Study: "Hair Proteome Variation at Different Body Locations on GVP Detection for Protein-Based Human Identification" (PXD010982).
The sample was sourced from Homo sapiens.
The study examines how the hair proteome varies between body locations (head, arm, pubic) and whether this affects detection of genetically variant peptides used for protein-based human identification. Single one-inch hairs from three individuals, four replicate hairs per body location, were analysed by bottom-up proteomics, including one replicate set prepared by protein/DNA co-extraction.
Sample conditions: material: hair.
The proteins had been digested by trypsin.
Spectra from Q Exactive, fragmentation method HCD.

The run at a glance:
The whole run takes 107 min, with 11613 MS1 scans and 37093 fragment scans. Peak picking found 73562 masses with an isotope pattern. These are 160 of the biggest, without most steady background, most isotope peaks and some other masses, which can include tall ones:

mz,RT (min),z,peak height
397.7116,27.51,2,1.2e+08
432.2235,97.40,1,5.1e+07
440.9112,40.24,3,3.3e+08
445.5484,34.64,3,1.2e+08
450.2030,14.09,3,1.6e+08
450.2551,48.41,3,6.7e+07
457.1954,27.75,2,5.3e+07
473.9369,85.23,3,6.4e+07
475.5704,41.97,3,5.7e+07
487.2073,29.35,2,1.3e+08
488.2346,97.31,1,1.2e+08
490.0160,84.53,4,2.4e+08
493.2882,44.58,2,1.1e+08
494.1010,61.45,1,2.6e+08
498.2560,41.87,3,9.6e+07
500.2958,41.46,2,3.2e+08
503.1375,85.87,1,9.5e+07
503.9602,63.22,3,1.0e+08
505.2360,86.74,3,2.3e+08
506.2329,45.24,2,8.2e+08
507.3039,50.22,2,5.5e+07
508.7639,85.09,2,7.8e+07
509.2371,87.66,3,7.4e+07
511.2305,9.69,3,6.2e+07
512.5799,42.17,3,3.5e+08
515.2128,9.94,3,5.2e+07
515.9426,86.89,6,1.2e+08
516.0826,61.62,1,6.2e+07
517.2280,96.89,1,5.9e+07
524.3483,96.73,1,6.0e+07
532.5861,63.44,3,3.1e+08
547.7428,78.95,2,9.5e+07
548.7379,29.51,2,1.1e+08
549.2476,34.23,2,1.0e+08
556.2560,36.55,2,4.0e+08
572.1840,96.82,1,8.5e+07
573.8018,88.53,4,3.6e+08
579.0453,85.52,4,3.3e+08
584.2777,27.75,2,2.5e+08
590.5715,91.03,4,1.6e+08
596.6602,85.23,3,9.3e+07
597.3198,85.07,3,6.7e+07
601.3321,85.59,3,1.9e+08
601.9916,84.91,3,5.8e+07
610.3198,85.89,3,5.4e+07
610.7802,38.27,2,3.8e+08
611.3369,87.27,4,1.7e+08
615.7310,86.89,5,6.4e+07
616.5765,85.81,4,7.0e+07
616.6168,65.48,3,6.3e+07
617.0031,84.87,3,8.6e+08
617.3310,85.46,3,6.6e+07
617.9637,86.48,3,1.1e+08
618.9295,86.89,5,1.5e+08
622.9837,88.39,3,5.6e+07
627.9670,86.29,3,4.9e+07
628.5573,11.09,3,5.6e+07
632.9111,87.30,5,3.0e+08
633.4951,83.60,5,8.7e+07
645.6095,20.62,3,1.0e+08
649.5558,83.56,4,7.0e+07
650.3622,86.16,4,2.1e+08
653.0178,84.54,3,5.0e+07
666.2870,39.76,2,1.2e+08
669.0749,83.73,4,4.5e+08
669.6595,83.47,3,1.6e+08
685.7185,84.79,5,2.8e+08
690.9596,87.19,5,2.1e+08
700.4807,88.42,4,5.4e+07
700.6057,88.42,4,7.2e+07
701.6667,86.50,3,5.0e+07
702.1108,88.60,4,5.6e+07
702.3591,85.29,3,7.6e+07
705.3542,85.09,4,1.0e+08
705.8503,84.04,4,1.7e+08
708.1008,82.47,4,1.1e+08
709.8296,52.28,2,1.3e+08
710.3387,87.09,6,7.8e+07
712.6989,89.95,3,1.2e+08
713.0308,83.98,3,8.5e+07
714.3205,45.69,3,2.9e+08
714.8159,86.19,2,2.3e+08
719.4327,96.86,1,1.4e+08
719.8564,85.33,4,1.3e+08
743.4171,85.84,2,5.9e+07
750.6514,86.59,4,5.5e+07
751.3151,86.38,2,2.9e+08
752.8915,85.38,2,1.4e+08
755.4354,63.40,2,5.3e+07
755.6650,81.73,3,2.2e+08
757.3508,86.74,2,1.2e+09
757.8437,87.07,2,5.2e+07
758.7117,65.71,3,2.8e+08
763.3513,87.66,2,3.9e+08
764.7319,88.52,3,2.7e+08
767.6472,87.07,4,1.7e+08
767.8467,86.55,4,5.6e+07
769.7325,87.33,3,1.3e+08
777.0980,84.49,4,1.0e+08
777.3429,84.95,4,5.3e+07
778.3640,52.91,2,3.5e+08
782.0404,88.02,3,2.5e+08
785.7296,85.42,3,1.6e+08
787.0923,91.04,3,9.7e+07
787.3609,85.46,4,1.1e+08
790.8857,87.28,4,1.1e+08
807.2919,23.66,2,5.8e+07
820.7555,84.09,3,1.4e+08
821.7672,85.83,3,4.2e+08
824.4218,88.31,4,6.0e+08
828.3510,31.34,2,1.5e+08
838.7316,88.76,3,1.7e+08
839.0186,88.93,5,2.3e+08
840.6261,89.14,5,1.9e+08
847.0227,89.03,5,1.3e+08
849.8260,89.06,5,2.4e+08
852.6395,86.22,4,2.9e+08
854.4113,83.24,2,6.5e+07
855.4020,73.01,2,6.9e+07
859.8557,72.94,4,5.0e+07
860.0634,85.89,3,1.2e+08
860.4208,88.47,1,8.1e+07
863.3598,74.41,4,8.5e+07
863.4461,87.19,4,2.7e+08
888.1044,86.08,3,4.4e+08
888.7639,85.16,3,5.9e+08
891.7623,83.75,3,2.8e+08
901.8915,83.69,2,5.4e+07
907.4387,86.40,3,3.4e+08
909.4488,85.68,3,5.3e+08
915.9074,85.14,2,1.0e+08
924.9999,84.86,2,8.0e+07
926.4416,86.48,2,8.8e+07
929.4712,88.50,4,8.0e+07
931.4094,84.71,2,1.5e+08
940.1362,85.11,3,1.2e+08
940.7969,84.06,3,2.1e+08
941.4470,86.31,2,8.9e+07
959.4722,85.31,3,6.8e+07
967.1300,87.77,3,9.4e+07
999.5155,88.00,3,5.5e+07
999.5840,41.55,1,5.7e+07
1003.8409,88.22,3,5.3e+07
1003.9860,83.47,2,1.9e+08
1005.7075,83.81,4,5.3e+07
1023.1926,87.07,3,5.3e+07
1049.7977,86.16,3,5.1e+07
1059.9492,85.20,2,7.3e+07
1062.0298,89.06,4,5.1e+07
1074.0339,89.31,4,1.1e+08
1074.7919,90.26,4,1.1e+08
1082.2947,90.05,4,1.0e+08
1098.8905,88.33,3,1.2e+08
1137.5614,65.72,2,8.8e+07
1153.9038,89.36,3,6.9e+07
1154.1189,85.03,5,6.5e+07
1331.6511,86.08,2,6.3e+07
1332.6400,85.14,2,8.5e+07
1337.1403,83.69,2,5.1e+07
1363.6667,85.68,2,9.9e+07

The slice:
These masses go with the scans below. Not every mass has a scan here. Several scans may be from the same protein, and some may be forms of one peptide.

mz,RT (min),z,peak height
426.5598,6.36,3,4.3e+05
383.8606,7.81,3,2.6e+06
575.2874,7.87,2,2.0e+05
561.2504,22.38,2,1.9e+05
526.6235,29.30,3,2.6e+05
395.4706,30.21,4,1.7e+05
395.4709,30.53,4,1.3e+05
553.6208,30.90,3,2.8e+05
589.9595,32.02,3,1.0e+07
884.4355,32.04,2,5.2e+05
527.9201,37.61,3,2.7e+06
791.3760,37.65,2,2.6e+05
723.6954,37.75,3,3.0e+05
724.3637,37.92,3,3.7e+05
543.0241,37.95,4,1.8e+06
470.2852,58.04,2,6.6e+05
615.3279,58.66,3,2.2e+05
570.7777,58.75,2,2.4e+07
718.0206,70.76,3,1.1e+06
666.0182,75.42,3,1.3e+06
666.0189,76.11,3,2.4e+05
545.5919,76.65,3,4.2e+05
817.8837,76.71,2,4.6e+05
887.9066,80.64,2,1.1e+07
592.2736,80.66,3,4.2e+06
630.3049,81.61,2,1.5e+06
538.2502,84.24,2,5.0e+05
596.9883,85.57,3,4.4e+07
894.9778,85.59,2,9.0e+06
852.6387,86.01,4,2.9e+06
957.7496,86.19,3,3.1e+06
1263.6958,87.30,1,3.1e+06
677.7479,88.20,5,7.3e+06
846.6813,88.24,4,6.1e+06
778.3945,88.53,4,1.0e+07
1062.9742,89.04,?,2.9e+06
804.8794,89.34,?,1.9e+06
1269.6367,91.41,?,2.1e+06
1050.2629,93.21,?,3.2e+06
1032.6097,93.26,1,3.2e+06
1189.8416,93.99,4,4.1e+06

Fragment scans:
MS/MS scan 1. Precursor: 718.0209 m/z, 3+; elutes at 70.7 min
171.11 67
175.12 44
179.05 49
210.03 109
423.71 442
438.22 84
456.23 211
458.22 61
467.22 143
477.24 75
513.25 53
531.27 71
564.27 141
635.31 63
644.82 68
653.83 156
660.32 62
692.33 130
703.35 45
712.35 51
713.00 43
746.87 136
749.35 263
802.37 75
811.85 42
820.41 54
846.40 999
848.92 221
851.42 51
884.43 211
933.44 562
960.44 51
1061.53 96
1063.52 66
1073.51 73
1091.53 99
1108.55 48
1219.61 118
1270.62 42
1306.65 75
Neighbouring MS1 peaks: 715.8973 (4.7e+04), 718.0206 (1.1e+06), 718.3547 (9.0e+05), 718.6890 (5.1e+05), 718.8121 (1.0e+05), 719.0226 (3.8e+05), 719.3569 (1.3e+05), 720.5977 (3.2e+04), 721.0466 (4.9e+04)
What it could be:
1) C[+39.9949]LKAGFSSGSLKSPGGASGGSTR (favoured, 70%)
Peak assignments:
mz,ion
846.40,y10
933.44,y11
423.71,y10 2+
749.35,y9
848.92,y19 2+
884.43,y20 2+
456.23,b4
653.83,b13 2+
467.22,y11 2+
564.27,y6
746.87,y17 2+
692.33,y8
1219.61,b12
1091.53,b11
1061.53,y12
438.22,b4-H2O
477.24,y5
1306.65,b13
1073.51,b11-H2O
531.27,y12 2+
644.82,b13-H2O 2+
1063.52,a11
635.31,y7
660.32,b6
458.22,y11-H2O 2+
820.41,y18 2+
513.25,b5
712.35,parent-NH3 3+
703.35,y16 2+
175.12,y1

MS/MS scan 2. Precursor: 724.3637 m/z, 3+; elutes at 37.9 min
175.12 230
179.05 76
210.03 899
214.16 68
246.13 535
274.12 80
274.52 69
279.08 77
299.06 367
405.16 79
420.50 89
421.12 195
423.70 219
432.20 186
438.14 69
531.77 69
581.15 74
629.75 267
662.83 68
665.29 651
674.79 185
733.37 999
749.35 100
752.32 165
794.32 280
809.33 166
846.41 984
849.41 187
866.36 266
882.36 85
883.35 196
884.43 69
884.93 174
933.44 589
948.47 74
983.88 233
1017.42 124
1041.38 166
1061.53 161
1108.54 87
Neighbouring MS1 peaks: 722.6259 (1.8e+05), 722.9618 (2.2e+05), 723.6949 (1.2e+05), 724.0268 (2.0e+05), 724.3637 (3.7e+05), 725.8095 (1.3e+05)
What it could be:
1) C[+57.0215]LKAGFSSGSLKSPGGASGGSTR at M+2 (probable, 90%)
Peak assignments:
mz,ion
846.41,y10
933.44,y11
246.13,a2
175.12,y1
423.70,y10 2+
884.93,y20 2+ isotope
1061.53,y12
749.35,y9
1108.54,b11
274.12,b2
948.47,y21 2+
884.43,y20 2+

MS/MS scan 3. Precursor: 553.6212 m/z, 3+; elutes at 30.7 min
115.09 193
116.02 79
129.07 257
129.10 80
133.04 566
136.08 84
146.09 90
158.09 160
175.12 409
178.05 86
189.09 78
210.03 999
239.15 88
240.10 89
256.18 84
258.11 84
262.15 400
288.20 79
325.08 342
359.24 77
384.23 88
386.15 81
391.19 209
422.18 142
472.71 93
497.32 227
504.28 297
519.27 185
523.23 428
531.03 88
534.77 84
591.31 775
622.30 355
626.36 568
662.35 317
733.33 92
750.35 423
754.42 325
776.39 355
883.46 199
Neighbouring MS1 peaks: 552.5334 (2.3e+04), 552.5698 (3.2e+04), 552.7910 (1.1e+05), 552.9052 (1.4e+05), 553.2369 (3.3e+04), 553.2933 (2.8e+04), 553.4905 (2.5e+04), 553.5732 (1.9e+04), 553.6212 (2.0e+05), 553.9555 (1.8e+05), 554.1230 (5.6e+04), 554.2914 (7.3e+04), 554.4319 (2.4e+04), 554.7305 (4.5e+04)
What it could be:
1) VRQLEQENASLESR (secure, 99%)
Peak assignments:
mz,ion
591.31,y5
626.36,b5
175.12,y1
262.15,y2
776.39,y7
754.42,b6
662.35,y6
504.28,y4
497.32,b4
391.19,y3
883.46,b7
158.09,y1-NH3
240.10,internal-EQ-H2O
384.23,b3
239.15,b2-NH3
258.11,internal-EQ
256.18,b2
534.77,b9 2+
Apparently also in the isolation window: TSC[+57.0215]VSNPC[+57.0215]QVTC[+57.0215]SR/3 at m/z 552.57, with b2 189.09, y3 422.18, y4 523.23, y5 622.30, y6 750.35

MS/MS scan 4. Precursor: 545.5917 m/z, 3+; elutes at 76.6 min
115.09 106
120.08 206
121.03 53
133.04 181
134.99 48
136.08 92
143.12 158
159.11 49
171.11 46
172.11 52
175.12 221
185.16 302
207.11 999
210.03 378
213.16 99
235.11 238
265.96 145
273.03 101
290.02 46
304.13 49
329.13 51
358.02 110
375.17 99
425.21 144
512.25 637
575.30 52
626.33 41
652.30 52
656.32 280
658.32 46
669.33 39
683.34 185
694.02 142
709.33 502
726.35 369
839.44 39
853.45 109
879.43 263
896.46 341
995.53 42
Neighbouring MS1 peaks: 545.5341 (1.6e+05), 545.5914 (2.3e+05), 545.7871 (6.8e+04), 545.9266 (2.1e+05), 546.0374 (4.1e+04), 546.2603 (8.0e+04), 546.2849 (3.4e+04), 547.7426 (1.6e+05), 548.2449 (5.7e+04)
What it could be:
1) SFSAC[+57.0215]SVGLGR[+0.9840]SSYR (probable, 90%)
Peak assignments:
mz,ion
207.11,a2
512.25,y4
709.33,y6-NH3
726.35,y6
896.46,y8
879.43,y8-NH3
235.11,b2
175.12,y1
120.08,imm(F)
133.04,imm(C(cam))
143.12,internal-GL-CO
425.21,y3
375.17,b4-H2O
136.08,imm(Y)
652.30,y5-NH3
304.13,b3-H2O
171.11,internal-GL
995.53,y9
839.44,y7
669.33,y5

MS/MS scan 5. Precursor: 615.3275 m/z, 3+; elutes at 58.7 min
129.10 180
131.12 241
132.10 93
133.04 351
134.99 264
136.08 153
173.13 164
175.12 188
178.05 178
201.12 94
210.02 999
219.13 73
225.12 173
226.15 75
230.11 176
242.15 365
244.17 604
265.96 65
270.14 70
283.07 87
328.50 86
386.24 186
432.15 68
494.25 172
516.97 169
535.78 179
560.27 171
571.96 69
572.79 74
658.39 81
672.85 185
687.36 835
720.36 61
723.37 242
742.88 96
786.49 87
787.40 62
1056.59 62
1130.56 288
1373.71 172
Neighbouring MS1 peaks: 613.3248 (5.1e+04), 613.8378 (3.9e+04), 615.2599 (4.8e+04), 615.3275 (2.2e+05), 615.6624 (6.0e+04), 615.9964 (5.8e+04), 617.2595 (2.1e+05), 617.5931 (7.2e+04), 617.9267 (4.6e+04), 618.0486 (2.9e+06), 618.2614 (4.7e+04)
What it could be:
1) IQTQPGYANTLRDAAPK (probable, 90%)
Peak assignments:
mz,ion
687.36,y13 2+
244.17,y2
242.15,b2
386.24,y4
129.10,y1-H2O
225.12,b2-NH3
1373.71,y13
136.08,imm(Y)
742.88,y14-NH3 2+
226.15,y2-H2O
1056.59,y10

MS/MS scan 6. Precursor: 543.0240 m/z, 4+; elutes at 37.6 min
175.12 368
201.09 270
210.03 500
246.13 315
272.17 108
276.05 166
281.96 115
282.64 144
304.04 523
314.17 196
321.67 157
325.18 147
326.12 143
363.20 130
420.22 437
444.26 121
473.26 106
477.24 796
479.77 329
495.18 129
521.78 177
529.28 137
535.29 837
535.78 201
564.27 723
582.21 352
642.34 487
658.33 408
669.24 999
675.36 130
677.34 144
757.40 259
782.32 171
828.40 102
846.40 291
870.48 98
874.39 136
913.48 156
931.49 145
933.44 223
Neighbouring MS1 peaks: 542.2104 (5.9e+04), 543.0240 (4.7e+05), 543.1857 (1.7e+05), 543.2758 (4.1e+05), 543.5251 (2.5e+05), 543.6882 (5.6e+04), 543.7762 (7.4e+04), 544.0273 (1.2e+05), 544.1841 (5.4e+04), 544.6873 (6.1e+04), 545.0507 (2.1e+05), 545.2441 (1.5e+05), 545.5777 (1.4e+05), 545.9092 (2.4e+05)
What it could be:
1) C[+57.0215]LKAGFSSGSLKSPGGASGGSTR (probable, 90%)
Peak assignments:
mz,ion
477.24,y5
564.27,y6
420.22,y4
175.12,y1
246.13,a2
846.40,y10
933.44,y11
282.64,y6 2+
677.34,b6
363.20,y3
828.40,y10-H2O

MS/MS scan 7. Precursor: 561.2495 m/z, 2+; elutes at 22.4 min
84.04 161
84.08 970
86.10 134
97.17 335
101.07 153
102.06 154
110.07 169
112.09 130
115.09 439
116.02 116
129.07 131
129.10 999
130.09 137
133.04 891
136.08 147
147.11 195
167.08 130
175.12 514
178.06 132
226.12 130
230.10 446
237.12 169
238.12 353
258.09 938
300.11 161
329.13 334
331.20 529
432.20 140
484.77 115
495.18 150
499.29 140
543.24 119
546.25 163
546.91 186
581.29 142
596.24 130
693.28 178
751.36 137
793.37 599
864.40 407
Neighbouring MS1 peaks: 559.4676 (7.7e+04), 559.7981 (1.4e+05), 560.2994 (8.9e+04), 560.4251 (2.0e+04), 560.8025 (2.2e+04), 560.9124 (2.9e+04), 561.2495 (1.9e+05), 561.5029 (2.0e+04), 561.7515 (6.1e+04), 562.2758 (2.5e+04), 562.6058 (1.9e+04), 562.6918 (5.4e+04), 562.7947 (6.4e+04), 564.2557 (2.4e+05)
What it could be:
1) PC[+57.0215]APDYSPSK (secure, 99%)
Peak assignments:
mz,ion
129.10,y1-H2O
84.08,imm(K-NH3)
258.09,b2
133.04,imm(C(cam))
793.37,y7
331.20,y3
230.10,a2
864.40,y8
329.13,b3
147.11,y1
136.08,imm(Y)
581.29,y5
130.09,y1-NH3

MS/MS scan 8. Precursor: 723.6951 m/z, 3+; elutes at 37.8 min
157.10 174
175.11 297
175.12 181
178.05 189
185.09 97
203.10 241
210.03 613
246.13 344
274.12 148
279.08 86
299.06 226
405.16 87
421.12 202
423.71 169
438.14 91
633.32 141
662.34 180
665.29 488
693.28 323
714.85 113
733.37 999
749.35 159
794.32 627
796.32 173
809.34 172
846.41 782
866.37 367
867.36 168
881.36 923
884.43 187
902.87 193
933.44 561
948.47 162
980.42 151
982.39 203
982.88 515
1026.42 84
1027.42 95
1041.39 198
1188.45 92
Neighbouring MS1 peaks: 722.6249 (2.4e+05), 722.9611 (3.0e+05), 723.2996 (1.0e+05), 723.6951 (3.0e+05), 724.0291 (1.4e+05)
The same neutral mass as scan 6, in a different charge state and at about the same time. Recurring here: that scan's y1, y10 and y11.
What it could be:
1) C[+57.0215]LKAGFSSGSLKSPGGASGGSTR (probable, 90%)
Peak assignments:
mz,ion
846.41,y10
933.44,y11
246.13,a2
884.43,y20 2+
175.12,y1
662.34,b13 2+
423.71,y10 2+
948.47,y21 2+
749.35,y9
274.12,b2
Apparently also in the isolation window: C[+57.0215]PFSC[+57.0215]PTTC[+57.0215]C[+57.0215]R/2 at m/z 723.28, with b3 405.16, y6 794.32, y8 1041.39, y9 1188.45

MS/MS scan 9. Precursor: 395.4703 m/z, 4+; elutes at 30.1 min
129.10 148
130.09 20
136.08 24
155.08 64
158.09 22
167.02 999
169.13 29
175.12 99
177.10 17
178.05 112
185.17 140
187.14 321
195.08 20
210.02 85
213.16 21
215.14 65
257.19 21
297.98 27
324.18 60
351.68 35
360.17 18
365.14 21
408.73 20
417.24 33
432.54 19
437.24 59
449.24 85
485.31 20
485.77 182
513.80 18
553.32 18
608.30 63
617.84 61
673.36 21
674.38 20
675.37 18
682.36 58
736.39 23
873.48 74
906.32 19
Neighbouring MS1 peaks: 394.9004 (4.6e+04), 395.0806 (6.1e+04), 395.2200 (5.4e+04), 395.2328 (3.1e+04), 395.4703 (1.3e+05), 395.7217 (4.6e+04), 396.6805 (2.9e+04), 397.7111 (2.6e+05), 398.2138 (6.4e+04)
What it could be:
1) TIEELQKKTLC[+57.0215]SK at M+1 (probable, 90%)
Peak assignments:
mz,ion
187.14,a2
485.77,b8 2+
129.10,y1-H2O
215.14,b2
608.30,y5
617.84,y10 2+
682.36,y11 2+
736.39,y6
673.36,y11-H2O 2+
130.09,y1-NH3
553.32,y9 2+

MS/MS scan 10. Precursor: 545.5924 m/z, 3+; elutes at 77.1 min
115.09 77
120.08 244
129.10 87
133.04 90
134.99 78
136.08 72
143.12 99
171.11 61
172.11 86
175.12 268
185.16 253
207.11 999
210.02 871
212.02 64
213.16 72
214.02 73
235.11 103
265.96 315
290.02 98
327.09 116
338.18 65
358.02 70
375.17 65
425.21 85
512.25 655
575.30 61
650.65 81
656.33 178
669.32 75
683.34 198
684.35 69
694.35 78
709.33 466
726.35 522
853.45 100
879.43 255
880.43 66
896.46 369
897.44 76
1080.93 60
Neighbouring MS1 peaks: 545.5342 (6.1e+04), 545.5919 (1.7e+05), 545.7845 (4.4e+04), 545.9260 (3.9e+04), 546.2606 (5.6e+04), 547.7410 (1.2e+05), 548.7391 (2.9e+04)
The same precursor as scan 4 and at about the same time. Shared peaks include scan 4's b2, y1, y3, y4, y5, y6 and y8.
What it could be:
1) SFSAC[+57.0215]SVGLGR[+0.9840]SSYR (probable, 90%)
Peak assignments:
mz,ion
207.11,a2
512.25,y4
726.35,y6
709.33,y6-NH3
896.46,y8
175.12,y1
879.43,y8-NH3
120.08,imm(F)
235.11,b2
143.12,internal-GL-CO
133.04,imm(C(cam))
425.21,y3
669.32,y5
136.08,imm(Y)
375.17,b4-H2O
338.18,y2
171.11,internal-GL

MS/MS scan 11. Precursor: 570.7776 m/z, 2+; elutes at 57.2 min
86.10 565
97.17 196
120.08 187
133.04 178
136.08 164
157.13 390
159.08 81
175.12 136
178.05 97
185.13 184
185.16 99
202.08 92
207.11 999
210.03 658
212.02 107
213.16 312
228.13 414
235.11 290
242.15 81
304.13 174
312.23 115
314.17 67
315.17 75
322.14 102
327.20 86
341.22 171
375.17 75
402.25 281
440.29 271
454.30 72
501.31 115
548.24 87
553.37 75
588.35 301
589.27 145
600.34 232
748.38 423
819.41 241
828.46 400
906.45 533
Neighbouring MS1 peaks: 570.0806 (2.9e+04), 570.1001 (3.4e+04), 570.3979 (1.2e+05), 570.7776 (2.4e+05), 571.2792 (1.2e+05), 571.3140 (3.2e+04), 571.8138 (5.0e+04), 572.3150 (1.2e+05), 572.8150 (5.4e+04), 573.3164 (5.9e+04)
Against scan 4, the neutral mass is about 494.21 Da lighter. The peaks in common include scan 4's b2 and y1. Shifted by that mass: scan 4's y8 to 402.25 (y4 here), y9 to 501.31 (y5 here).
What it could be:
1) SFSAC[+57.0215]SVGLGR (secure, 99%)
Peak assignments:
mz,ion
207.11,a2
86.10,imm(L/I)
906.45,y9
748.38,y7
228.13,internal-GLG
588.35,y6
235.11,b2
402.25,y4
819.41,y8
120.08,imm(F)
133.04,imm(C(cam))
304.13,b3-H2O
175.12,y1
501.31,y5
322.14,b3
327.20,internal-VGLG
159.08,internal-SA
375.17,b4-H2O

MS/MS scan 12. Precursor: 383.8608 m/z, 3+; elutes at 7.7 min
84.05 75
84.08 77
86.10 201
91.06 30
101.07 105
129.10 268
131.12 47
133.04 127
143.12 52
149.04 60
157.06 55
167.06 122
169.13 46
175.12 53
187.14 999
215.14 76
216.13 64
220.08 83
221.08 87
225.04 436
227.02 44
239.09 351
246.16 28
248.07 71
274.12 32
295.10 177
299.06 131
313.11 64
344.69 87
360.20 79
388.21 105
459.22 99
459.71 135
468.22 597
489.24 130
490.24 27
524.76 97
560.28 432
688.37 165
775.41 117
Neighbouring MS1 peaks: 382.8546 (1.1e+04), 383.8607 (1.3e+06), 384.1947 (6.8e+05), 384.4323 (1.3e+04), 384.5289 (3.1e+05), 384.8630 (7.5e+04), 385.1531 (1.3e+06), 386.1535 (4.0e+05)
What it could be:
1) TLC[+57.0215]SKAENAR (secure, 99%)
Peak assignments:
mz,ion
187.14,a2
468.22,y8 2+
560.28,y5
86.10,imm(L/I)
688.37,y6
459.71,y8-NH3 2+
489.24,y4
133.04,imm(C(cam))
775.41,y7
388.21,y7 2+
459.22,y8-H2O 2+
524.76,y9 2+
344.69,y6 2+
220.08,internal-C[+57.0215]S-CO
360.20,y3
84.08,imm(K-NH3)
215.14,b2
84.05,imm(E-H2O)
248.07,internal-C[+57.0215]S
216.13,internal-SK
175.12,y1
274.12,internal-LC[+57.0215]
246.16,y2

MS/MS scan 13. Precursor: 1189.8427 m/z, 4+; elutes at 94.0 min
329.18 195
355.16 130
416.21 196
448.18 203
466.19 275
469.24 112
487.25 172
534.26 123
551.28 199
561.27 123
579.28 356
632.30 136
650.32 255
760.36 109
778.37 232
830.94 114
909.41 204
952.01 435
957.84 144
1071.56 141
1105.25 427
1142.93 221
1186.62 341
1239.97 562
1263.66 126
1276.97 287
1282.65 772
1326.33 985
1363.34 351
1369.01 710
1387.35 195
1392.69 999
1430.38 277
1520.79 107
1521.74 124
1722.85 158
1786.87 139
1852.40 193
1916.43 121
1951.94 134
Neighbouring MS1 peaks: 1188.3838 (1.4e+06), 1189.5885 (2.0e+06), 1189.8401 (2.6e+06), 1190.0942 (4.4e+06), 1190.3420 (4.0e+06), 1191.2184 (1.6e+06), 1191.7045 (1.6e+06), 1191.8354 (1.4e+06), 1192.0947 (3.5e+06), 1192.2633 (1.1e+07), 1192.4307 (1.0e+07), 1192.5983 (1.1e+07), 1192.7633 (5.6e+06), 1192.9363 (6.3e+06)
What it could be:
1) YSSQLAQMQC[+57.0215]MITNVEAQLAEIRADLERQNQEYQVLLDVR at M+2 (probable, 85%)
Peak assignments:
mz,ion
1392.69,y35 3+
1326.33,y33 3+
1282.65,y32 3+
1369.01,y34 3+
1239.97,y31 3+
952.01,y15 2+
1105.25,y28 3+
579.28,b5
1186.62,y30 3+
1430.38,y36 3+
466.19,b4
650.32,b6
778.37,b7
1142.93,y29 3+
909.41,b8
448.18,b4-H2O
551.28,a5
416.21,internal-SSQL
329.18,internal-SQL
1071.56,y27 3+
632.30,b6-H2O
561.27,b5-H2O
830.94,y13 2+
760.36,b7-H2O

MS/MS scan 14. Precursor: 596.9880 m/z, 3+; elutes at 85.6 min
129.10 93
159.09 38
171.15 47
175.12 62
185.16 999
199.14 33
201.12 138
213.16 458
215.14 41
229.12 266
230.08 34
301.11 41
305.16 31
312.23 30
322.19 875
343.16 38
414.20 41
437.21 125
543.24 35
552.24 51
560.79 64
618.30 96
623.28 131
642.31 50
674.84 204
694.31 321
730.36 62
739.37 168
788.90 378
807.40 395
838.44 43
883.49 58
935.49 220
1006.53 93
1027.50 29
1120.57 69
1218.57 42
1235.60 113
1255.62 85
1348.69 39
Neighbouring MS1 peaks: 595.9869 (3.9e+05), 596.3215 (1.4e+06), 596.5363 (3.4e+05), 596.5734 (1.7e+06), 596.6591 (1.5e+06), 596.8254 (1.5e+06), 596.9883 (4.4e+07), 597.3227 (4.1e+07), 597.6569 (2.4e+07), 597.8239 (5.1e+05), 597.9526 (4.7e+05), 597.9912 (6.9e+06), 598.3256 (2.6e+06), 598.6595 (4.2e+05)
What it could be:
1) LVVEIDNAKLAADDFR (secure, 99%)
Peak assignments:
mz,ion
185.16,a2
322.19,y2
213.16,b2
807.40,y7
788.90,y14 2+
694.31,y6
229.12,internal-VE
935.49,y8
674.84,y12 2+
739.37,y13 2+
201.12,internal-VE-CO
623.28,y5
437.21,y3
1235.60,y11
618.30,y11 2+
1006.53,y9
1120.57,y10
560.79,y10 2+
730.36,y13-H2O 2+
175.12,y1
552.24,y4
171.15,internal-VV-CO
838.44,y15 2+
1218.57,y11-NH3
301.11,internal-DNA
414.20,internal-IDNA
1348.69,y12
343.16,internal-IDN
230.08,internal-DN
199.14,internal-VV
305.16,y2-NH3
312.23,b3

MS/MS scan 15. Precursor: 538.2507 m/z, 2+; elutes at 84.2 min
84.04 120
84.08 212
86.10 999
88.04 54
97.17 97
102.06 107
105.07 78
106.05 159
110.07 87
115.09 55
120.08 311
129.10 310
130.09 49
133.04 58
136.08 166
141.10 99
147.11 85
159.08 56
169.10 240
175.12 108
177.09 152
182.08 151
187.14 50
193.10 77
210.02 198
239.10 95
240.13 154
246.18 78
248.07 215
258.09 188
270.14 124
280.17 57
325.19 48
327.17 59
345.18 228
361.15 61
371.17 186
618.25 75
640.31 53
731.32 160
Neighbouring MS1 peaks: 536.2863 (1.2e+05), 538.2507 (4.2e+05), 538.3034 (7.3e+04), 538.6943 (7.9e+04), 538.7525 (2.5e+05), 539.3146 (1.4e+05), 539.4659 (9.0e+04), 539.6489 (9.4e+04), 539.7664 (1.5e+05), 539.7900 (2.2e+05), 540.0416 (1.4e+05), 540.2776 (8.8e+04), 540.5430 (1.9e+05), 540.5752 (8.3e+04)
What it could be:
1) SC[+57.0215]LPC[+57.0215]LPAAS (secure, 99%)
Peak assignments:
mz,ion
86.10,imm(L/I)
345.18,y4
248.07,b2
371.17,internal-C[+57.0215]LP
731.32,b6
106.05,y1
240.13,internal-PAA
177.09,y2
618.25,b5
361.15,b3
327.17,y4-H2O
133.04,imm(C(cam))
159.08,y2-H2O
88.04,y1-H2O

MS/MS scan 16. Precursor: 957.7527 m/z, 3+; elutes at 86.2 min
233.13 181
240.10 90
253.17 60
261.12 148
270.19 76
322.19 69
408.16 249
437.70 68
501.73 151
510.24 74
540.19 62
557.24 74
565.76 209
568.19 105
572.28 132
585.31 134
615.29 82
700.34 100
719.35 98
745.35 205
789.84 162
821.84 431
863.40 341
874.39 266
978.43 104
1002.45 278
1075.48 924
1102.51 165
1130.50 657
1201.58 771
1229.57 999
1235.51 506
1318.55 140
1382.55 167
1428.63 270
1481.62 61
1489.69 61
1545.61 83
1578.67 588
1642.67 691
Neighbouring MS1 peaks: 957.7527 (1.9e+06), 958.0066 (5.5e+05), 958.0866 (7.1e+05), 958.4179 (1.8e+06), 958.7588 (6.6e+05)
What it could be:
1) IREWC[+57.0215]EQQVPYM[+15.9949]C[+57.0215]PDYQSYFR (secure, 99%)
Peak assignments:
mz,ion
1229.57,b9
1075.48,y8
1201.58,a9
1642.67,y12
1130.50,b8
1578.67,y12-CH4SO
1235.51,y9
821.84,y12 2+
863.40,y6
1002.45,b7
874.39,b6
408.16,internal-PYM[+15.9949]
565.76,b8 2+
745.35,b5
233.13,internal-PY-CO
1382.55,y10
1102.51,a8
789.84,y12-CH4SO 2+
501.73,b7 2+
261.12,internal-PY
1318.55,y10-CH4SO
585.31,b4
572.28,y4
568.19,internal-PYM[+15.9949]C[+57.0215]
978.43,y7
700.34,y5
1545.61,y11
615.29,b9 2+
270.19,b2
557.24,b8-NH3 2+
322.19,y2
437.70,b6 2+
1481.62,y11-CH4SO
1489.69,b11
253.17,b2-NH3

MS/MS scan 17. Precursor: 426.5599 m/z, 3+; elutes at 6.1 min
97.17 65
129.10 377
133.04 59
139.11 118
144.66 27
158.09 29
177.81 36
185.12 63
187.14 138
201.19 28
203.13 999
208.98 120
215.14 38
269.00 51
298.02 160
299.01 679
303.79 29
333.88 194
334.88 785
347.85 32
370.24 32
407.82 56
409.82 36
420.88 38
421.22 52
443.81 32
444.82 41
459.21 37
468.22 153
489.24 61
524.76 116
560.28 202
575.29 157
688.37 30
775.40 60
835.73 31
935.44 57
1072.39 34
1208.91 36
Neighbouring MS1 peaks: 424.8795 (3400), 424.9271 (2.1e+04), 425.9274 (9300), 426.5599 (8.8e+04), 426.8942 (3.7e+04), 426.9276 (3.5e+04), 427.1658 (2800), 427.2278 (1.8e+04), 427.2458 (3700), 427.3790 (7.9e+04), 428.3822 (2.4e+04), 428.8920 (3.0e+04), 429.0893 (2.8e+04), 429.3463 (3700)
Against scan 12, this peptide measures about 128.10 Da heavier. Recurring here: scan 12's y4, y5, y6, y7, y8 2+ and y9 2+.
What it could be:
1) KTLC[+57.0215]SKAENAR (secure, 99%)
Peak assignments:
mz,ion
560.28,y5
575.29,y10 2+
468.22,y8 2+
524.76,y9 2+
489.24,y4
775.40,y7
133.04,imm(C(cam))
935.44,y8
421.22,parent-NH3 3+ isotope
420.88,parent-NH3 3+
459.21,y8-H2O 2+
688.37,y6
158.09,y1-NH3

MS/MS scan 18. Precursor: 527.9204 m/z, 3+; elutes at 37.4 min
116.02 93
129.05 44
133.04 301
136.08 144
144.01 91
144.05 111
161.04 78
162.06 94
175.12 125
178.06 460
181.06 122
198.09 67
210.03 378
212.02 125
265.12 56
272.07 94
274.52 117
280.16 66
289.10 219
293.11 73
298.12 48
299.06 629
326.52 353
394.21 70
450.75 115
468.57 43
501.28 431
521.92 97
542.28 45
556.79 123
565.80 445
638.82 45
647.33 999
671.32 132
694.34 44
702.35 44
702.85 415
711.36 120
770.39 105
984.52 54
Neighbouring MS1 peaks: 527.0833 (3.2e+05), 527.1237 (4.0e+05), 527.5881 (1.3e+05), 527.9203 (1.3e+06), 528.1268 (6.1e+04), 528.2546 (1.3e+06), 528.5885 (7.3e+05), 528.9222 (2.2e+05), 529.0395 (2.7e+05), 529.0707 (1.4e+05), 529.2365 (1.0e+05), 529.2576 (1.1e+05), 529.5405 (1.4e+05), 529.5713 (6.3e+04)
What it could be:
1) C[+57.0215]QYETLVENNRR (secure, 99%)
Peak assignments:
mz,ion
647.33,y10 2+
565.80,y9 2+
501.28,y8 2+
702.85,y11-NH3 2+
133.04,a1
289.10,b2
136.08,imm(Y)
671.32,y5-NH3
175.12,y1
556.79,y9-H2O 2+
711.36,y11 2+
450.75,y7 2+
770.39,y6-NH3
521.92,parent-H2O 3+
272.07,b2-NH3
293.11,internal-YE
394.21,y6 2+
280.16,y4 2+
265.12,internal-YE-CO
984.52,y8-NH3
542.28,y4-NH3
638.82,y10-NH3 2+
702.35,y11-H2O 2+

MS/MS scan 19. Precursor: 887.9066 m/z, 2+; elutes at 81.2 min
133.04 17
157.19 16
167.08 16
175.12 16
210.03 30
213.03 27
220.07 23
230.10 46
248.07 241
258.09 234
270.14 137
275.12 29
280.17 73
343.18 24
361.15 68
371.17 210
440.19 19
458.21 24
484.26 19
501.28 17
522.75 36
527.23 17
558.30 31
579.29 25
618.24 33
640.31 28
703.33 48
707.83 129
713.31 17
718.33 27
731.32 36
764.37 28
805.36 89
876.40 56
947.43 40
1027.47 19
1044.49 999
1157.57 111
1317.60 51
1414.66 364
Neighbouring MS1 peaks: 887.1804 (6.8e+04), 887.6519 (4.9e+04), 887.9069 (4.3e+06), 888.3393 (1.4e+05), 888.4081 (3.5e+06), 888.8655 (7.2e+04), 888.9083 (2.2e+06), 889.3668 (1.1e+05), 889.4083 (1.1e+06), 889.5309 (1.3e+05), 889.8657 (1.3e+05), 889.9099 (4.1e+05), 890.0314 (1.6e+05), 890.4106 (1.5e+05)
Compared with scan 15, the neutral mass is about 699.31 Da heavier. Shared peaks include scan 15's b2, b3, b5 and b6. Shifted by that mass: that scan's y1 to 805.36 (y8 here), y2 to 876.40 (y9 here), y4 to 1044.49 (y11 here).
What it could be:
1) SC[+57.0215]LPC[+57.0215]LPAASC[+57.0215]GPSAAR (secure, 99%)
Peak assignments:
mz,ion
1044.49,y11
1414.66,y14
248.07,b2
258.09,internal-PC[+57.0215]
371.17,internal-C[+57.0215]LP
707.83,y14 2+
1157.57,y12
805.36,y8
361.15,b3
876.40,y9
1317.60,y13
703.33,a6
230.10,internal-PC[+57.0215]-CO
947.43,y10
731.32,b6
522.75,y11 2+
618.24,b5
558.30,y6
764.37,y15 2+
718.33,y7
579.29,y12 2+
458.21,b4
220.07,a2
1027.47,y11-NH3
440.19,b4-H2O
484.26,internal-LPC[+57.0215]L
133.04,imm(C(cam))
501.28,y5
713.31,b6-H2O
175.12,y1

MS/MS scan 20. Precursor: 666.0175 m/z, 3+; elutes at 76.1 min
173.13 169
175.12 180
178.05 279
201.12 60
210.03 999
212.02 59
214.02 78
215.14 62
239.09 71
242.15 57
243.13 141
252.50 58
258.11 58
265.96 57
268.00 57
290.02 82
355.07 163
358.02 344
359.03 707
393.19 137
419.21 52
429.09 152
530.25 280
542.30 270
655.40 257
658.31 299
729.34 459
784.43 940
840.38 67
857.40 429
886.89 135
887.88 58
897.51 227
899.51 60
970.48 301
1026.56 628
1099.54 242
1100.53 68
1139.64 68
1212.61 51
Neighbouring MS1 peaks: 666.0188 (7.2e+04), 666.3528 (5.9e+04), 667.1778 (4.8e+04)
What it could be:
1) RTVNALEIELQAQHSMR (secure, 99%)
Peak assignments:
mz,ion
784.43,b7
1026.56,b9
729.34,y6
857.40,y7
970.48,y8
658.31,y5
530.25,y4
542.30,b5
655.40,b6
1099.54,y9
897.51,b8
175.12,y1
173.13,internal-TV-CO
243.13,internal-LE
393.19,y3
1139.64,b10
840.38,y7-NH3
215.14,internal-LE-CO
201.12,internal-TV
242.15,internal-LQ
1212.61,y10

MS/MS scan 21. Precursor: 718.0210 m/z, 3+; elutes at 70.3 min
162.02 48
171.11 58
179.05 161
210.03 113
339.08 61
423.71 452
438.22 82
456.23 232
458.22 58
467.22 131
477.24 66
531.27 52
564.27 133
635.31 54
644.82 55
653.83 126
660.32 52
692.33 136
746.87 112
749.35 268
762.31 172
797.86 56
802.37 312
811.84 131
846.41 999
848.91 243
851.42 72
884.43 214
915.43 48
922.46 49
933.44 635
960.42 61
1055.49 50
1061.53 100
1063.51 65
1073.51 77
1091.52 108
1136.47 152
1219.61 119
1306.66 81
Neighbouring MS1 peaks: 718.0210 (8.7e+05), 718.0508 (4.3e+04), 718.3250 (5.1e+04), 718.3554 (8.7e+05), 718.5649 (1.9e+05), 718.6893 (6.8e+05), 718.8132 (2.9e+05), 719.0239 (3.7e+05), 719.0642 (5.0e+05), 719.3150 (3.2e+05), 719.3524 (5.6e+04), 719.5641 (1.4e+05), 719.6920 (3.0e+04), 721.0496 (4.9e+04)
Against scan 8, the neutral mass is about 17.02 Da lighter. Recurring here: that scan's y9, y10, y10 2+, y11 and y20 2+. Moved by the same mass, divided by the ion's charge: scan 8's b13 2+ to 653.83.
What it could be:
1) C[+39.9949]LKAGFSSGSLKSPGGASGGSTR (favoured, 70%)
Peak assignments:
mz,ion
846.41,y10
933.44,y11
423.71,y10 2+
749.35,y9
848.91,y19 2+
456.23,b4
884.43,y20 2+
692.33,y8
564.27,y6
467.22,y11 2+
653.83,b13 2+
1219.61,b12
746.87,y17 2+
1091.52,b11
1061.53,y12
438.22,b4-H2O
1306.66,b13
1073.51,b11-H2O
477.24,y5
960.42,b10-H2O
458.22,y11-H2O 2+
644.82,b13-H2O 2+
635.31,y7
531.27,y12 2+
660.32,b6
915.43,y11-H2O

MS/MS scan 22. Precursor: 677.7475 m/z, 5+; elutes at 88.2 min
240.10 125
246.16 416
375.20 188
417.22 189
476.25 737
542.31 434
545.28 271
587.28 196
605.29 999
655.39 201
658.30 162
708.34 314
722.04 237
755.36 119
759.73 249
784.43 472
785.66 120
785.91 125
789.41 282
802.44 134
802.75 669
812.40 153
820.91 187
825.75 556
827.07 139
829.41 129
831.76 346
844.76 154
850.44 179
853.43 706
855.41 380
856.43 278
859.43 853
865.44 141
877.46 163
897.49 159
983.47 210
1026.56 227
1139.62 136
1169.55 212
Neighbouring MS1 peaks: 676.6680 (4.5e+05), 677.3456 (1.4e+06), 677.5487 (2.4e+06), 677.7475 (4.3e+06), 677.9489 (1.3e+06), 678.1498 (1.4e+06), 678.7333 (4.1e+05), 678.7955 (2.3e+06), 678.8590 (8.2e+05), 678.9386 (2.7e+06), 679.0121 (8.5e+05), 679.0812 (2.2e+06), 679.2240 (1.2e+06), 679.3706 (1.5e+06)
What it could be:
1) RTVNALEIELQAQHSMRDALESTLAETEAR at M+2 (secure, 98%)
Peak assignments:
mz,ion
605.29,y5
476.25,y4
802.75,b21 3+
784.43,b7
542.31,b5
246.16,y2
831.76,b22 3+
789.41,y7
759.73,b20 3+
722.04,b19 3+
1026.56,b9
655.39,b6
587.28,y5-H2O
375.20,y3
865.44,b23 3+
802.44,b14 2+
829.41,y22 3+

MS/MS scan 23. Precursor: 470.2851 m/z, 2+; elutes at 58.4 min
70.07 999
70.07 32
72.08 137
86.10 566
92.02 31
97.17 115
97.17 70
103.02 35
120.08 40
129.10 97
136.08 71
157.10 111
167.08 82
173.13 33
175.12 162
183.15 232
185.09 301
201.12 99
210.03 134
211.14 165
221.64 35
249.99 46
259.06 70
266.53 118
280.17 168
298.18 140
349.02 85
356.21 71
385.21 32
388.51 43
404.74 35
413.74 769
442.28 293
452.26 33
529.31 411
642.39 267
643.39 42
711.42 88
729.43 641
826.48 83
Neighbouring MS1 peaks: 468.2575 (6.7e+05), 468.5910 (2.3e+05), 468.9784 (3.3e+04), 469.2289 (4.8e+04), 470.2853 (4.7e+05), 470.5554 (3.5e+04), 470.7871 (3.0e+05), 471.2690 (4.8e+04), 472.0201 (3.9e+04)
What it could be:
1) LPSLSPVAR (secure, 99%)
Peak assignments:
mz,ion
70.07,imm(P)
413.74,y8 2+
729.43,y7
86.10,imm(L/I)
529.31,y5
185.09,internal-PS
442.28,y4
642.39,y6
183.15,a2
280.17,b3-H2O
211.14,b2
175.12,y1
298.18,b3
72.08,imm(V)
157.10,internal-PS-CO
201.12,internal-SL
711.42,y7-H2O
826.48,y8
167.08,internal-PS-H2O
356.21,y7-H2O 2+
221.64,y4 2+
404.74,y8-H2O 2+
173.13,internal-SL-CO
385.21,internal-PSLS

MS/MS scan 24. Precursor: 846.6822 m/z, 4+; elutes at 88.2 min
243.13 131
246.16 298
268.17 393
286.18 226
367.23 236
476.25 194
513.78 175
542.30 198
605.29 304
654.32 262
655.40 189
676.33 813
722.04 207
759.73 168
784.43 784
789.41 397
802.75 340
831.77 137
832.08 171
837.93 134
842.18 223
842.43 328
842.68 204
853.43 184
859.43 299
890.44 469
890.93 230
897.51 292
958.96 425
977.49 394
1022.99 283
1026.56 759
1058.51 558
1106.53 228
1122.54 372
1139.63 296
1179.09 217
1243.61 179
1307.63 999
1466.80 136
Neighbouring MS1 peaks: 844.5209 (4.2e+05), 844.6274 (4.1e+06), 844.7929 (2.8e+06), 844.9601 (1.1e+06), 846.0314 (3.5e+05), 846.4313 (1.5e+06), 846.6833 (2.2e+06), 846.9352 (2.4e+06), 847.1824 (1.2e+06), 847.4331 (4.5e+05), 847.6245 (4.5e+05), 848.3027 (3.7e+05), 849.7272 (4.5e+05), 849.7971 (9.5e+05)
What it could be:
1) RTVNALEIELQAQHSMRDALESTLAETEAR at M+1 (secure, 99%)
Peak assignments:
mz,ion
676.33,y6
784.43,b7
1026.56,b9
1058.51,y19 2+
958.96,y17 2+
789.41,y7
977.49,y9
268.17,internal-TLA-H2O
1122.54,y20 2+
802.75,b21 3+
605.29,y5
246.16,y2
1139.63,b10
897.51,b8
1022.99,y18 2+
1106.53,y10
286.18,internal-TLA
1179.09,y21 2+
722.04,b19 3+
542.30,b5
476.25,y4
1243.61,y22 2+
513.78,b9 2+
759.73,b20 3+
1466.80,b13
243.13,internal-LE

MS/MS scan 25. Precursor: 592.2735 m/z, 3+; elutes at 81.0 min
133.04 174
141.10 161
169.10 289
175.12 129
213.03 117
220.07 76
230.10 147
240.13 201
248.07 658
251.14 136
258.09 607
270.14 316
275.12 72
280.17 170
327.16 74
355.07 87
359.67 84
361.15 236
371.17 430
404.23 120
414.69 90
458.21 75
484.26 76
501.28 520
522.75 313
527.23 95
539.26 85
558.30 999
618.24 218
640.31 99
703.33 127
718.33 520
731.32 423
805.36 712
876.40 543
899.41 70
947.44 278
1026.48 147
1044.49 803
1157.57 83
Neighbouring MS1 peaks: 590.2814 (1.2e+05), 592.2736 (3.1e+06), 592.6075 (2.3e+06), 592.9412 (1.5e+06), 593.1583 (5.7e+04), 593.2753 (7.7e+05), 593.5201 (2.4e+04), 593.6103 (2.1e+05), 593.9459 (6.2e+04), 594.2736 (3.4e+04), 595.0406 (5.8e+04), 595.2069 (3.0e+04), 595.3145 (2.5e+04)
The same neutral mass as scan 19, at another charge and at about the same time. The peaks in common include that scan's y6, y7, y8, y9, y10, y11, y11 2+ and y12.
What it could be:
1) SC[+57.0215]LPC[+57.0215]LPAASC[+57.0215]GPSAAR (secure, 99%)
Peak assignments:
mz,ion
558.30,y6
1044.49,y11
805.36,y8
248.07,b2
258.09,internal-PC[+57.0215]
876.40,y9
501.28,y5
718.33,y7
371.17,internal-C[+57.0215]LP
731.32,b6
522.75,y11 2+
169.10,internal-PA
947.44,y10
361.15,b3
618.24,b5
240.13,internal-PAA
133.04,imm(C(cam))
141.10,internal-PA-CO
230.10,internal-PC[+57.0215]-CO
1026.48,y11-H2O
251.14,y5 2+
175.12,y1
703.33,a6
404.23,y4
539.26,internal-PC[+57.0215]LPA
359.67,y7 2+
1157.57,y12
484.26,y5-NH3
220.07,a2
458.21,b4
327.16,internal-PAAS
899.41,b8

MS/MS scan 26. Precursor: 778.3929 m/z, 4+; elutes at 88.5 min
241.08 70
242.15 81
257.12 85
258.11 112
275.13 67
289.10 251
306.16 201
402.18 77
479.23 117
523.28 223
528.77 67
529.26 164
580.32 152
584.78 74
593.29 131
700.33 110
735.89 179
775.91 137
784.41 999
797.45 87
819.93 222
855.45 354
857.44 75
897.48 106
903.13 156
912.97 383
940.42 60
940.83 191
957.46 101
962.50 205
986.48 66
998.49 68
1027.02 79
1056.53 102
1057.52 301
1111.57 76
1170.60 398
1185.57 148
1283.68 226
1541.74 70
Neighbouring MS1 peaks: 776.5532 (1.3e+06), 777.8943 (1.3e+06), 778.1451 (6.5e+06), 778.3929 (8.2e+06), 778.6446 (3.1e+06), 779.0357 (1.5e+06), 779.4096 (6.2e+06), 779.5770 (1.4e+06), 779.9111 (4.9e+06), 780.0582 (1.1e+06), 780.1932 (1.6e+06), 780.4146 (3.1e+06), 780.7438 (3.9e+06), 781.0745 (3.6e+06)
What it could be:
1) C[+57.0215]QLGDRLNVEVDAAPPVDLNRVLEEMR at M+2 (probable, 90%)
Peak assignments:
mz,ion
784.41,y13 2+
912.97,y16 2+
855.45,y15 2+
289.10,b2
523.28,y13 3+
819.93,y14 2+
962.50,y17 2+
306.16,y2
940.83,y25 3+
735.89,y12 2+
529.26,b9 2+ isotope
903.13,y24 3+
580.32,y9 2+
1185.57,b10
775.91,y13-NH3 2+
593.29,b10 2+
479.23,b8 2+
258.11,internal-DAA
700.33,b12 2+
1056.53,b9
957.46,b8
242.15,internal-QL
1027.02,y18 2+
402.18,b3
584.78,b10-NH3 2+
1541.74,b14
528.77,b9 2+

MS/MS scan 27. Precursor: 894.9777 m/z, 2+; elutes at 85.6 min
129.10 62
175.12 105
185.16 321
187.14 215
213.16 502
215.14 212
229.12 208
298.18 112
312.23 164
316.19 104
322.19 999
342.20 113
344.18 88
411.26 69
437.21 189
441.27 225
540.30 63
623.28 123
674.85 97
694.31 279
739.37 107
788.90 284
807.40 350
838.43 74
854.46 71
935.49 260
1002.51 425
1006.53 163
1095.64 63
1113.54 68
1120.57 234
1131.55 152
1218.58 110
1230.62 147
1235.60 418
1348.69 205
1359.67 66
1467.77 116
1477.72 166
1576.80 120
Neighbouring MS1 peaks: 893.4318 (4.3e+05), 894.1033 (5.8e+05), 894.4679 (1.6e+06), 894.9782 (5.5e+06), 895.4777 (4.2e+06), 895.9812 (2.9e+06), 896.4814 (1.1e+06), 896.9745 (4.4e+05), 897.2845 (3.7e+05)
The same neutral mass as scan 14, at another charge and at about the same time. The peaks in common include scan 14's y9, y10, y11, y12, y12 2+, y13 2+, y14 2+ and y15 2+.
What it could be:
1) LVVEIDNAKLAADDFR (secure, 99%)
Peak assignments:
mz,ion
322.19,y2
213.16,b2
1235.60,y11
807.40,y7
185.16,a2
788.90,y14 2+
694.31,y6
935.49,y8
1120.57,y10
441.27,b4
229.12,internal-VE
1348.69,y12
437.21,y3
1477.72,y13
312.23,b3
1006.53,y9
623.28,y5
1576.80,y14
1467.77,b14
342.20,internal-VEI
1218.58,y11-NH3
739.37,y13 2+
175.12,y1
674.85,y12 2+
838.43,y15 2+
854.46,b8
1095.64,b10

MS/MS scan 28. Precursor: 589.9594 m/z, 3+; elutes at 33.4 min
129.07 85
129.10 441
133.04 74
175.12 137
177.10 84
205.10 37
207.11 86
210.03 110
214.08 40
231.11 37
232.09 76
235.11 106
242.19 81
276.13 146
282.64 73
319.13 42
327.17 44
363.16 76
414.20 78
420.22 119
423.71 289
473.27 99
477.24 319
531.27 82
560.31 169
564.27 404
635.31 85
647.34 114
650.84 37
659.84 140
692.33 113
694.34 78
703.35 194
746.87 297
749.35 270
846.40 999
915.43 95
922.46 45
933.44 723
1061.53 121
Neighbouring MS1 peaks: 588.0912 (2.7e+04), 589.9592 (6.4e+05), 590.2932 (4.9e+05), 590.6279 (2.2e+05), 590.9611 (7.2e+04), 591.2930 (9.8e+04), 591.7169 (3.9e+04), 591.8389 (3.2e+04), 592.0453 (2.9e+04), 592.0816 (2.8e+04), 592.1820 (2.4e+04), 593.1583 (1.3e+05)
Compared with scan 8, this peptide measures about 401.21 Da lighter. The peaks in common include that scan's y1, y9, y10, y10 2+ and y11.
What it could be:
1) AGFSSGSLKSPGGASGGSTR (secure, 99%)
Peak assignments:
mz,ion
846.40,y10
933.44,y11
564.27,y6
477.24,y5
423.71,y10 2+
749.35,y9
276.13,b3
659.84,y15 2+
175.12,y1
1061.53,y12
420.22,y4
692.33,y8
235.11,internal-FS
915.43,y11-H2O
207.11,internal-FS-CO
129.07,b2
635.31,y7
177.10,internal-GF-CO
531.27,y12 2+
242.19,internal-LK
363.16,b4
232.09,internal-SSG
282.64,y6 2+
922.46,b10
319.13,internal-SSGS
214.08,internal-SSG-H2O
205.10,internal-GF
650.84,y15-H2O 2+

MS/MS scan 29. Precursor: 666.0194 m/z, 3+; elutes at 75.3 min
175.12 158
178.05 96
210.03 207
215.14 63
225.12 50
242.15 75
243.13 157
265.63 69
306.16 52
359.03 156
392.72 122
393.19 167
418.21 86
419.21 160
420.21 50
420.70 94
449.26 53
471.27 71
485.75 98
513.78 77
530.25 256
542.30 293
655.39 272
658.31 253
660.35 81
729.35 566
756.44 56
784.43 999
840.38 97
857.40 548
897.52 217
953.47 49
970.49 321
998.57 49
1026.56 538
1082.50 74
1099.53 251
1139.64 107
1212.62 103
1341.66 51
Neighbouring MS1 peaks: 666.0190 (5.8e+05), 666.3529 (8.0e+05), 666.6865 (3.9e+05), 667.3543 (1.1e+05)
Same precursor as scan 20. The peaks in common include that scan's y3, y4, y5, y6, y7, y8, y9 and y10.
What it could be:
1) RTVNALEIELQAQHSMR (secure, 99%)
Peak assignments:
mz,ion
784.43,b7
729.35,y6
857.40,y7
1026.56,b9
970.49,y8
542.30,b5
655.39,b6
530.25,y4
658.31,y5
1099.53,y9
897.52,b8
393.19,y3
175.12,y1
243.13,internal-LE
392.72,b7 2+
1139.64,b10
1212.62,y10
485.75,y8 2+
840.38,y7-NH3
420.70,y7-NH3 2+
660.35,parent-NH3 3+
513.78,b9 2+
242.15,internal-LQ
1082.50,y9-NH3
471.27,b4
265.63,y4 2+
215.14,internal-LE-CO
756.44,a7
449.26,b8 2+
306.16,y2
1341.66,y11
225.12,internal-LE-H2O
998.57,a9
953.47,y8-NH3

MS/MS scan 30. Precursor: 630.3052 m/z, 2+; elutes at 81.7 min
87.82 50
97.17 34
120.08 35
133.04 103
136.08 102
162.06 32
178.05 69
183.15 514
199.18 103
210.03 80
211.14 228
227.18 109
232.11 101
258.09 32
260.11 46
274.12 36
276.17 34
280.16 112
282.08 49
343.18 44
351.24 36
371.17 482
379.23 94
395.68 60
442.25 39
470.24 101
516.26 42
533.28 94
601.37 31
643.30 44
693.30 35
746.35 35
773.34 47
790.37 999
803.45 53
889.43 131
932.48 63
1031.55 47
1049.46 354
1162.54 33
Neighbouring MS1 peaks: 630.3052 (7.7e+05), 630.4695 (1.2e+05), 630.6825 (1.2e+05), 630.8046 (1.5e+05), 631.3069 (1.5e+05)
What it could be:
1) PIC[+57.0215]VPC[+57.0215]PGGRF (secure, 99%)
Peak assignments:
mz,ion
790.37,y7
183.15,a2
371.17,b3
1049.46,y9
211.14,b2
889.43,y8
133.04,imm(C(cam))
232.11,internal-C[+57.0215]V-CO
470.24,b4
533.28,y5
395.68,y7 2+
773.34,y7-NH3
260.11,internal-C[+57.0215]V
343.18,a3
516.26,y5-NH3
442.25,a4
274.12,internal-IC[+57.0215]
120.08,imm(F)
1162.54,y10
258.09,internal-PC[+57.0215]

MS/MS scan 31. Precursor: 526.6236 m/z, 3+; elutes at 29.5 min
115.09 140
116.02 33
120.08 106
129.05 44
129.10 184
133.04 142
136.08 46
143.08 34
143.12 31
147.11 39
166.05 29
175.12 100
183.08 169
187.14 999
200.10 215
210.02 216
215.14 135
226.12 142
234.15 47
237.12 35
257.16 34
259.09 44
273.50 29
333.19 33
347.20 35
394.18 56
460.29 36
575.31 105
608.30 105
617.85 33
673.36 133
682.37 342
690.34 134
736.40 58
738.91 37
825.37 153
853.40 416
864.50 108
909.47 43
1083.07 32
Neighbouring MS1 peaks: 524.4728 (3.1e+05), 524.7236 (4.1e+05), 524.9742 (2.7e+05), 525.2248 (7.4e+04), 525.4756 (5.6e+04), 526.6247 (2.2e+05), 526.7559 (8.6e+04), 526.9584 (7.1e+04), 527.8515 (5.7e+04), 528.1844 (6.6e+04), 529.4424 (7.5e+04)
What it could be:
1) TIEELQKKTLC[+57.0215]SK (secure, 99%)
Peak assignments:
mz,ion
187.14,a2
682.37,y11 2+
129.10,y1-H2O
133.04,imm(C(cam))
215.14,b2
673.36,y11-H2O 2+
864.50,y7
608.30,y5
736.40,y6
394.18,y3
234.15,y2
259.09,internal-EE
147.11,y1
738.91,y12 2+
257.16,internal-QK
617.85,y10 2+
Apparently also in the isolation window: AQYDDIATR/2 at m/z 526.75, with y1 175.12, b2 200.10, y3 347.20, y4 460.29, y5 575.31, y6 690.34, y7 853.40

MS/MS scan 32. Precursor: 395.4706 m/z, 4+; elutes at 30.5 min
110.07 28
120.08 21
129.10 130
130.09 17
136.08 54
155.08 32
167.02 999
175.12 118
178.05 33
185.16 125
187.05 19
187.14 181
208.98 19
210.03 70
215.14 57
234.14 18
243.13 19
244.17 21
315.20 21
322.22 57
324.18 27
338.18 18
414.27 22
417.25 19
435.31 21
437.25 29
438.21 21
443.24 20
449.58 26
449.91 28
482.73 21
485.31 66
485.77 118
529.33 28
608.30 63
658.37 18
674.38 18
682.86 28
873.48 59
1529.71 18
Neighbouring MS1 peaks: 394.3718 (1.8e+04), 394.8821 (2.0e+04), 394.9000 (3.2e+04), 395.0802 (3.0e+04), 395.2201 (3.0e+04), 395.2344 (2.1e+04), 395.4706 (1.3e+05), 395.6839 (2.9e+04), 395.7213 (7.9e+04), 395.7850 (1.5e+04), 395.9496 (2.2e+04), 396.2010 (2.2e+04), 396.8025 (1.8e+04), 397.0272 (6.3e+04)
What it could be:
1) TIEELQKKTLC[+57.0215]SK at M+1 (favoured, 70%)
Peak assignments:
mz,ion
187.14,a2
129.10,y1-H2O
608.30,y5
215.14,b2
234.14,y2
130.09,y1-NH3

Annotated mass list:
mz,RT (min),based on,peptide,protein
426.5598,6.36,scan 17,KTLC[+57.0215]SKAENAR,KRT35 (or a close relative)
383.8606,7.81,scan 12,TLC[+57.0215]SKAENAR,KRT35 (or a close relative)
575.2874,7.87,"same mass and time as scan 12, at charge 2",TLC[+57.0215]SKAENAR,KRT35 (or a close relative)
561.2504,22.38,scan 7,PC[+57.0215]APDYSPSK,KRT35 (or a close relative)
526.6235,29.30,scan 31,TIEELQKKTLC[+57.0215]SK,KRT35 (or a close relative)
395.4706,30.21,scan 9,TIEELQKKTLC[+57.0215]SK at M+1,KRT35 (or a close relative)
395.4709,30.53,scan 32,TIEELQKKTLC[+57.0215]SK at M+1 (uncertain),"KRT35 (or a close relative), if the peptide is right"
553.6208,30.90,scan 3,VRQLEQENASLESR,KRT35 (or a close relative)
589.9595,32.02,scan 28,AGFSSGSLKSPGGASGGSTR,KRT35 (or a close relative)
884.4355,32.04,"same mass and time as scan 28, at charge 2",AGFSSGSLKSPGGASGGSTR,KRT35 (or a close relative)
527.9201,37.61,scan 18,C[+57.0215]QYETLVENNRR,KRT35 (or a close relative)
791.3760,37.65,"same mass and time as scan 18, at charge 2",C[+57.0215]QYETLVENNRR,KRT35 (or a close relative)
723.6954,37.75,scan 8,C[+57.0215]LKAGFSSGSLKSPGGASGGSTR,KRT35 (or a close relative)
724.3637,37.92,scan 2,C[+57.0215]LKAGFSSGSLKSPGGASGGSTR at M+2,KRT35 (or a close relative)
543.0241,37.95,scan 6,C[+57.0215]LKAGFSSGSLKSPGGASGGSTR,KRT35 (or a close relative)
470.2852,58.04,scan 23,LPSLSPVAR,KRT35 (or a close relative)
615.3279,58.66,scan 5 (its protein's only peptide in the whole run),IQTQPGYANTLRDAAPK,SLC25A3 (rests on one peptide)
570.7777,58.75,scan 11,SFSAC[+57.0215]SVGLGR,KRT35 (or a close relative)
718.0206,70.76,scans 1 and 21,C[+39.9949]LKAGFSSGSLKSPGGASGGSTR (uncertain),"KRT35 (or a close relative), if the peptide is right"
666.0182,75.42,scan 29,RTVNALEIELQAQHSMR,KRT35 (or a close relative)
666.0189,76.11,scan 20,RTVNALEIELQAQHSMR,KRT35 (or a close relative)
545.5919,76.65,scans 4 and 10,SFSAC[+57.0215]SVGLGR[+0.9840]SSYR,KRT35 (or a close relative)
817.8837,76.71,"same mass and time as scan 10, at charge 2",SFSAC[+57.0215]SVGLGR[+0.9840]SSYR,KRT35 (or a close relative)
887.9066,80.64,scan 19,SC[+57.0215]LPC[+57.0215]LPAASC[+57.0215]GPSAAR,KRT35 (or a close relative)
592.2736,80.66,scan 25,SC[+57.0215]LPC[+57.0215]LPAASC[+57.0215]GPSAAR,KRT35 (or a close relative)
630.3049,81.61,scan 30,PIC[+57.0215]VPC[+57.0215]PGGRF,KRT35 (or a close relative)
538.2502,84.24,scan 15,SC[+57.0215]LPC[+57.0215]LPAAS,KRT35 (or a close relative)
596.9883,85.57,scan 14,LVVEIDNAKLAADDFR,KRT35 (or a close relative)
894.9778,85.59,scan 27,LVVEIDNAKLAADDFR,KRT35 (or a close relative)
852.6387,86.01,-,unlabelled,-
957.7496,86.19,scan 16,IREWC[+57.0215]EQQVPYM[+15.9949]C[+57.0215]PDYQSYFR,KRT35 (or a close relative)
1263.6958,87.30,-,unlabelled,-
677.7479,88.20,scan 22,RTVNALEIELQAQHSMRDALESTLAETEAR at M+2,KRT35 (or a close relative)
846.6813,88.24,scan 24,RTVNALEIELQAQHSMRDALESTLAETEAR at M+1,KRT35 (or a close relative)
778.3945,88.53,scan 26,C[+57.0215]QLGDRLNVEVDAAPPVDLNRVLEEMR at M+2,KRT35 (or a close relative)
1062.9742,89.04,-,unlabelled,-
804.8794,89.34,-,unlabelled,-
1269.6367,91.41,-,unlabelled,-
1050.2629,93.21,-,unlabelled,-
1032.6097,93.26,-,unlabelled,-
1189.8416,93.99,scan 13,YSSQLAQMQC[+57.0215]MITNVEAQLAEIRADLERQNQEYQVLLDVR at M+2,KRT35 (or a close relative)

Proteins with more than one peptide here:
- Scans 2, 3, 4, 6, 7, 8, 9, 10, 11, 12, 13, 14, 15, 16, 17, 18, 19, 20, 22, 23, 24, 25, 26, 27, 28, 29, 30 and 31: 20 peptides of Keratin, type I cuticular Ha5 (KRT35, Q92764). These scans cover residues 5-27, 39-62, 115-183, 244-282, 318-387, 412-438 and 445-455 of its 455 residues. 2 of the peptides could also come from a close relative. Scans 1, 21 and 32 may belong here too.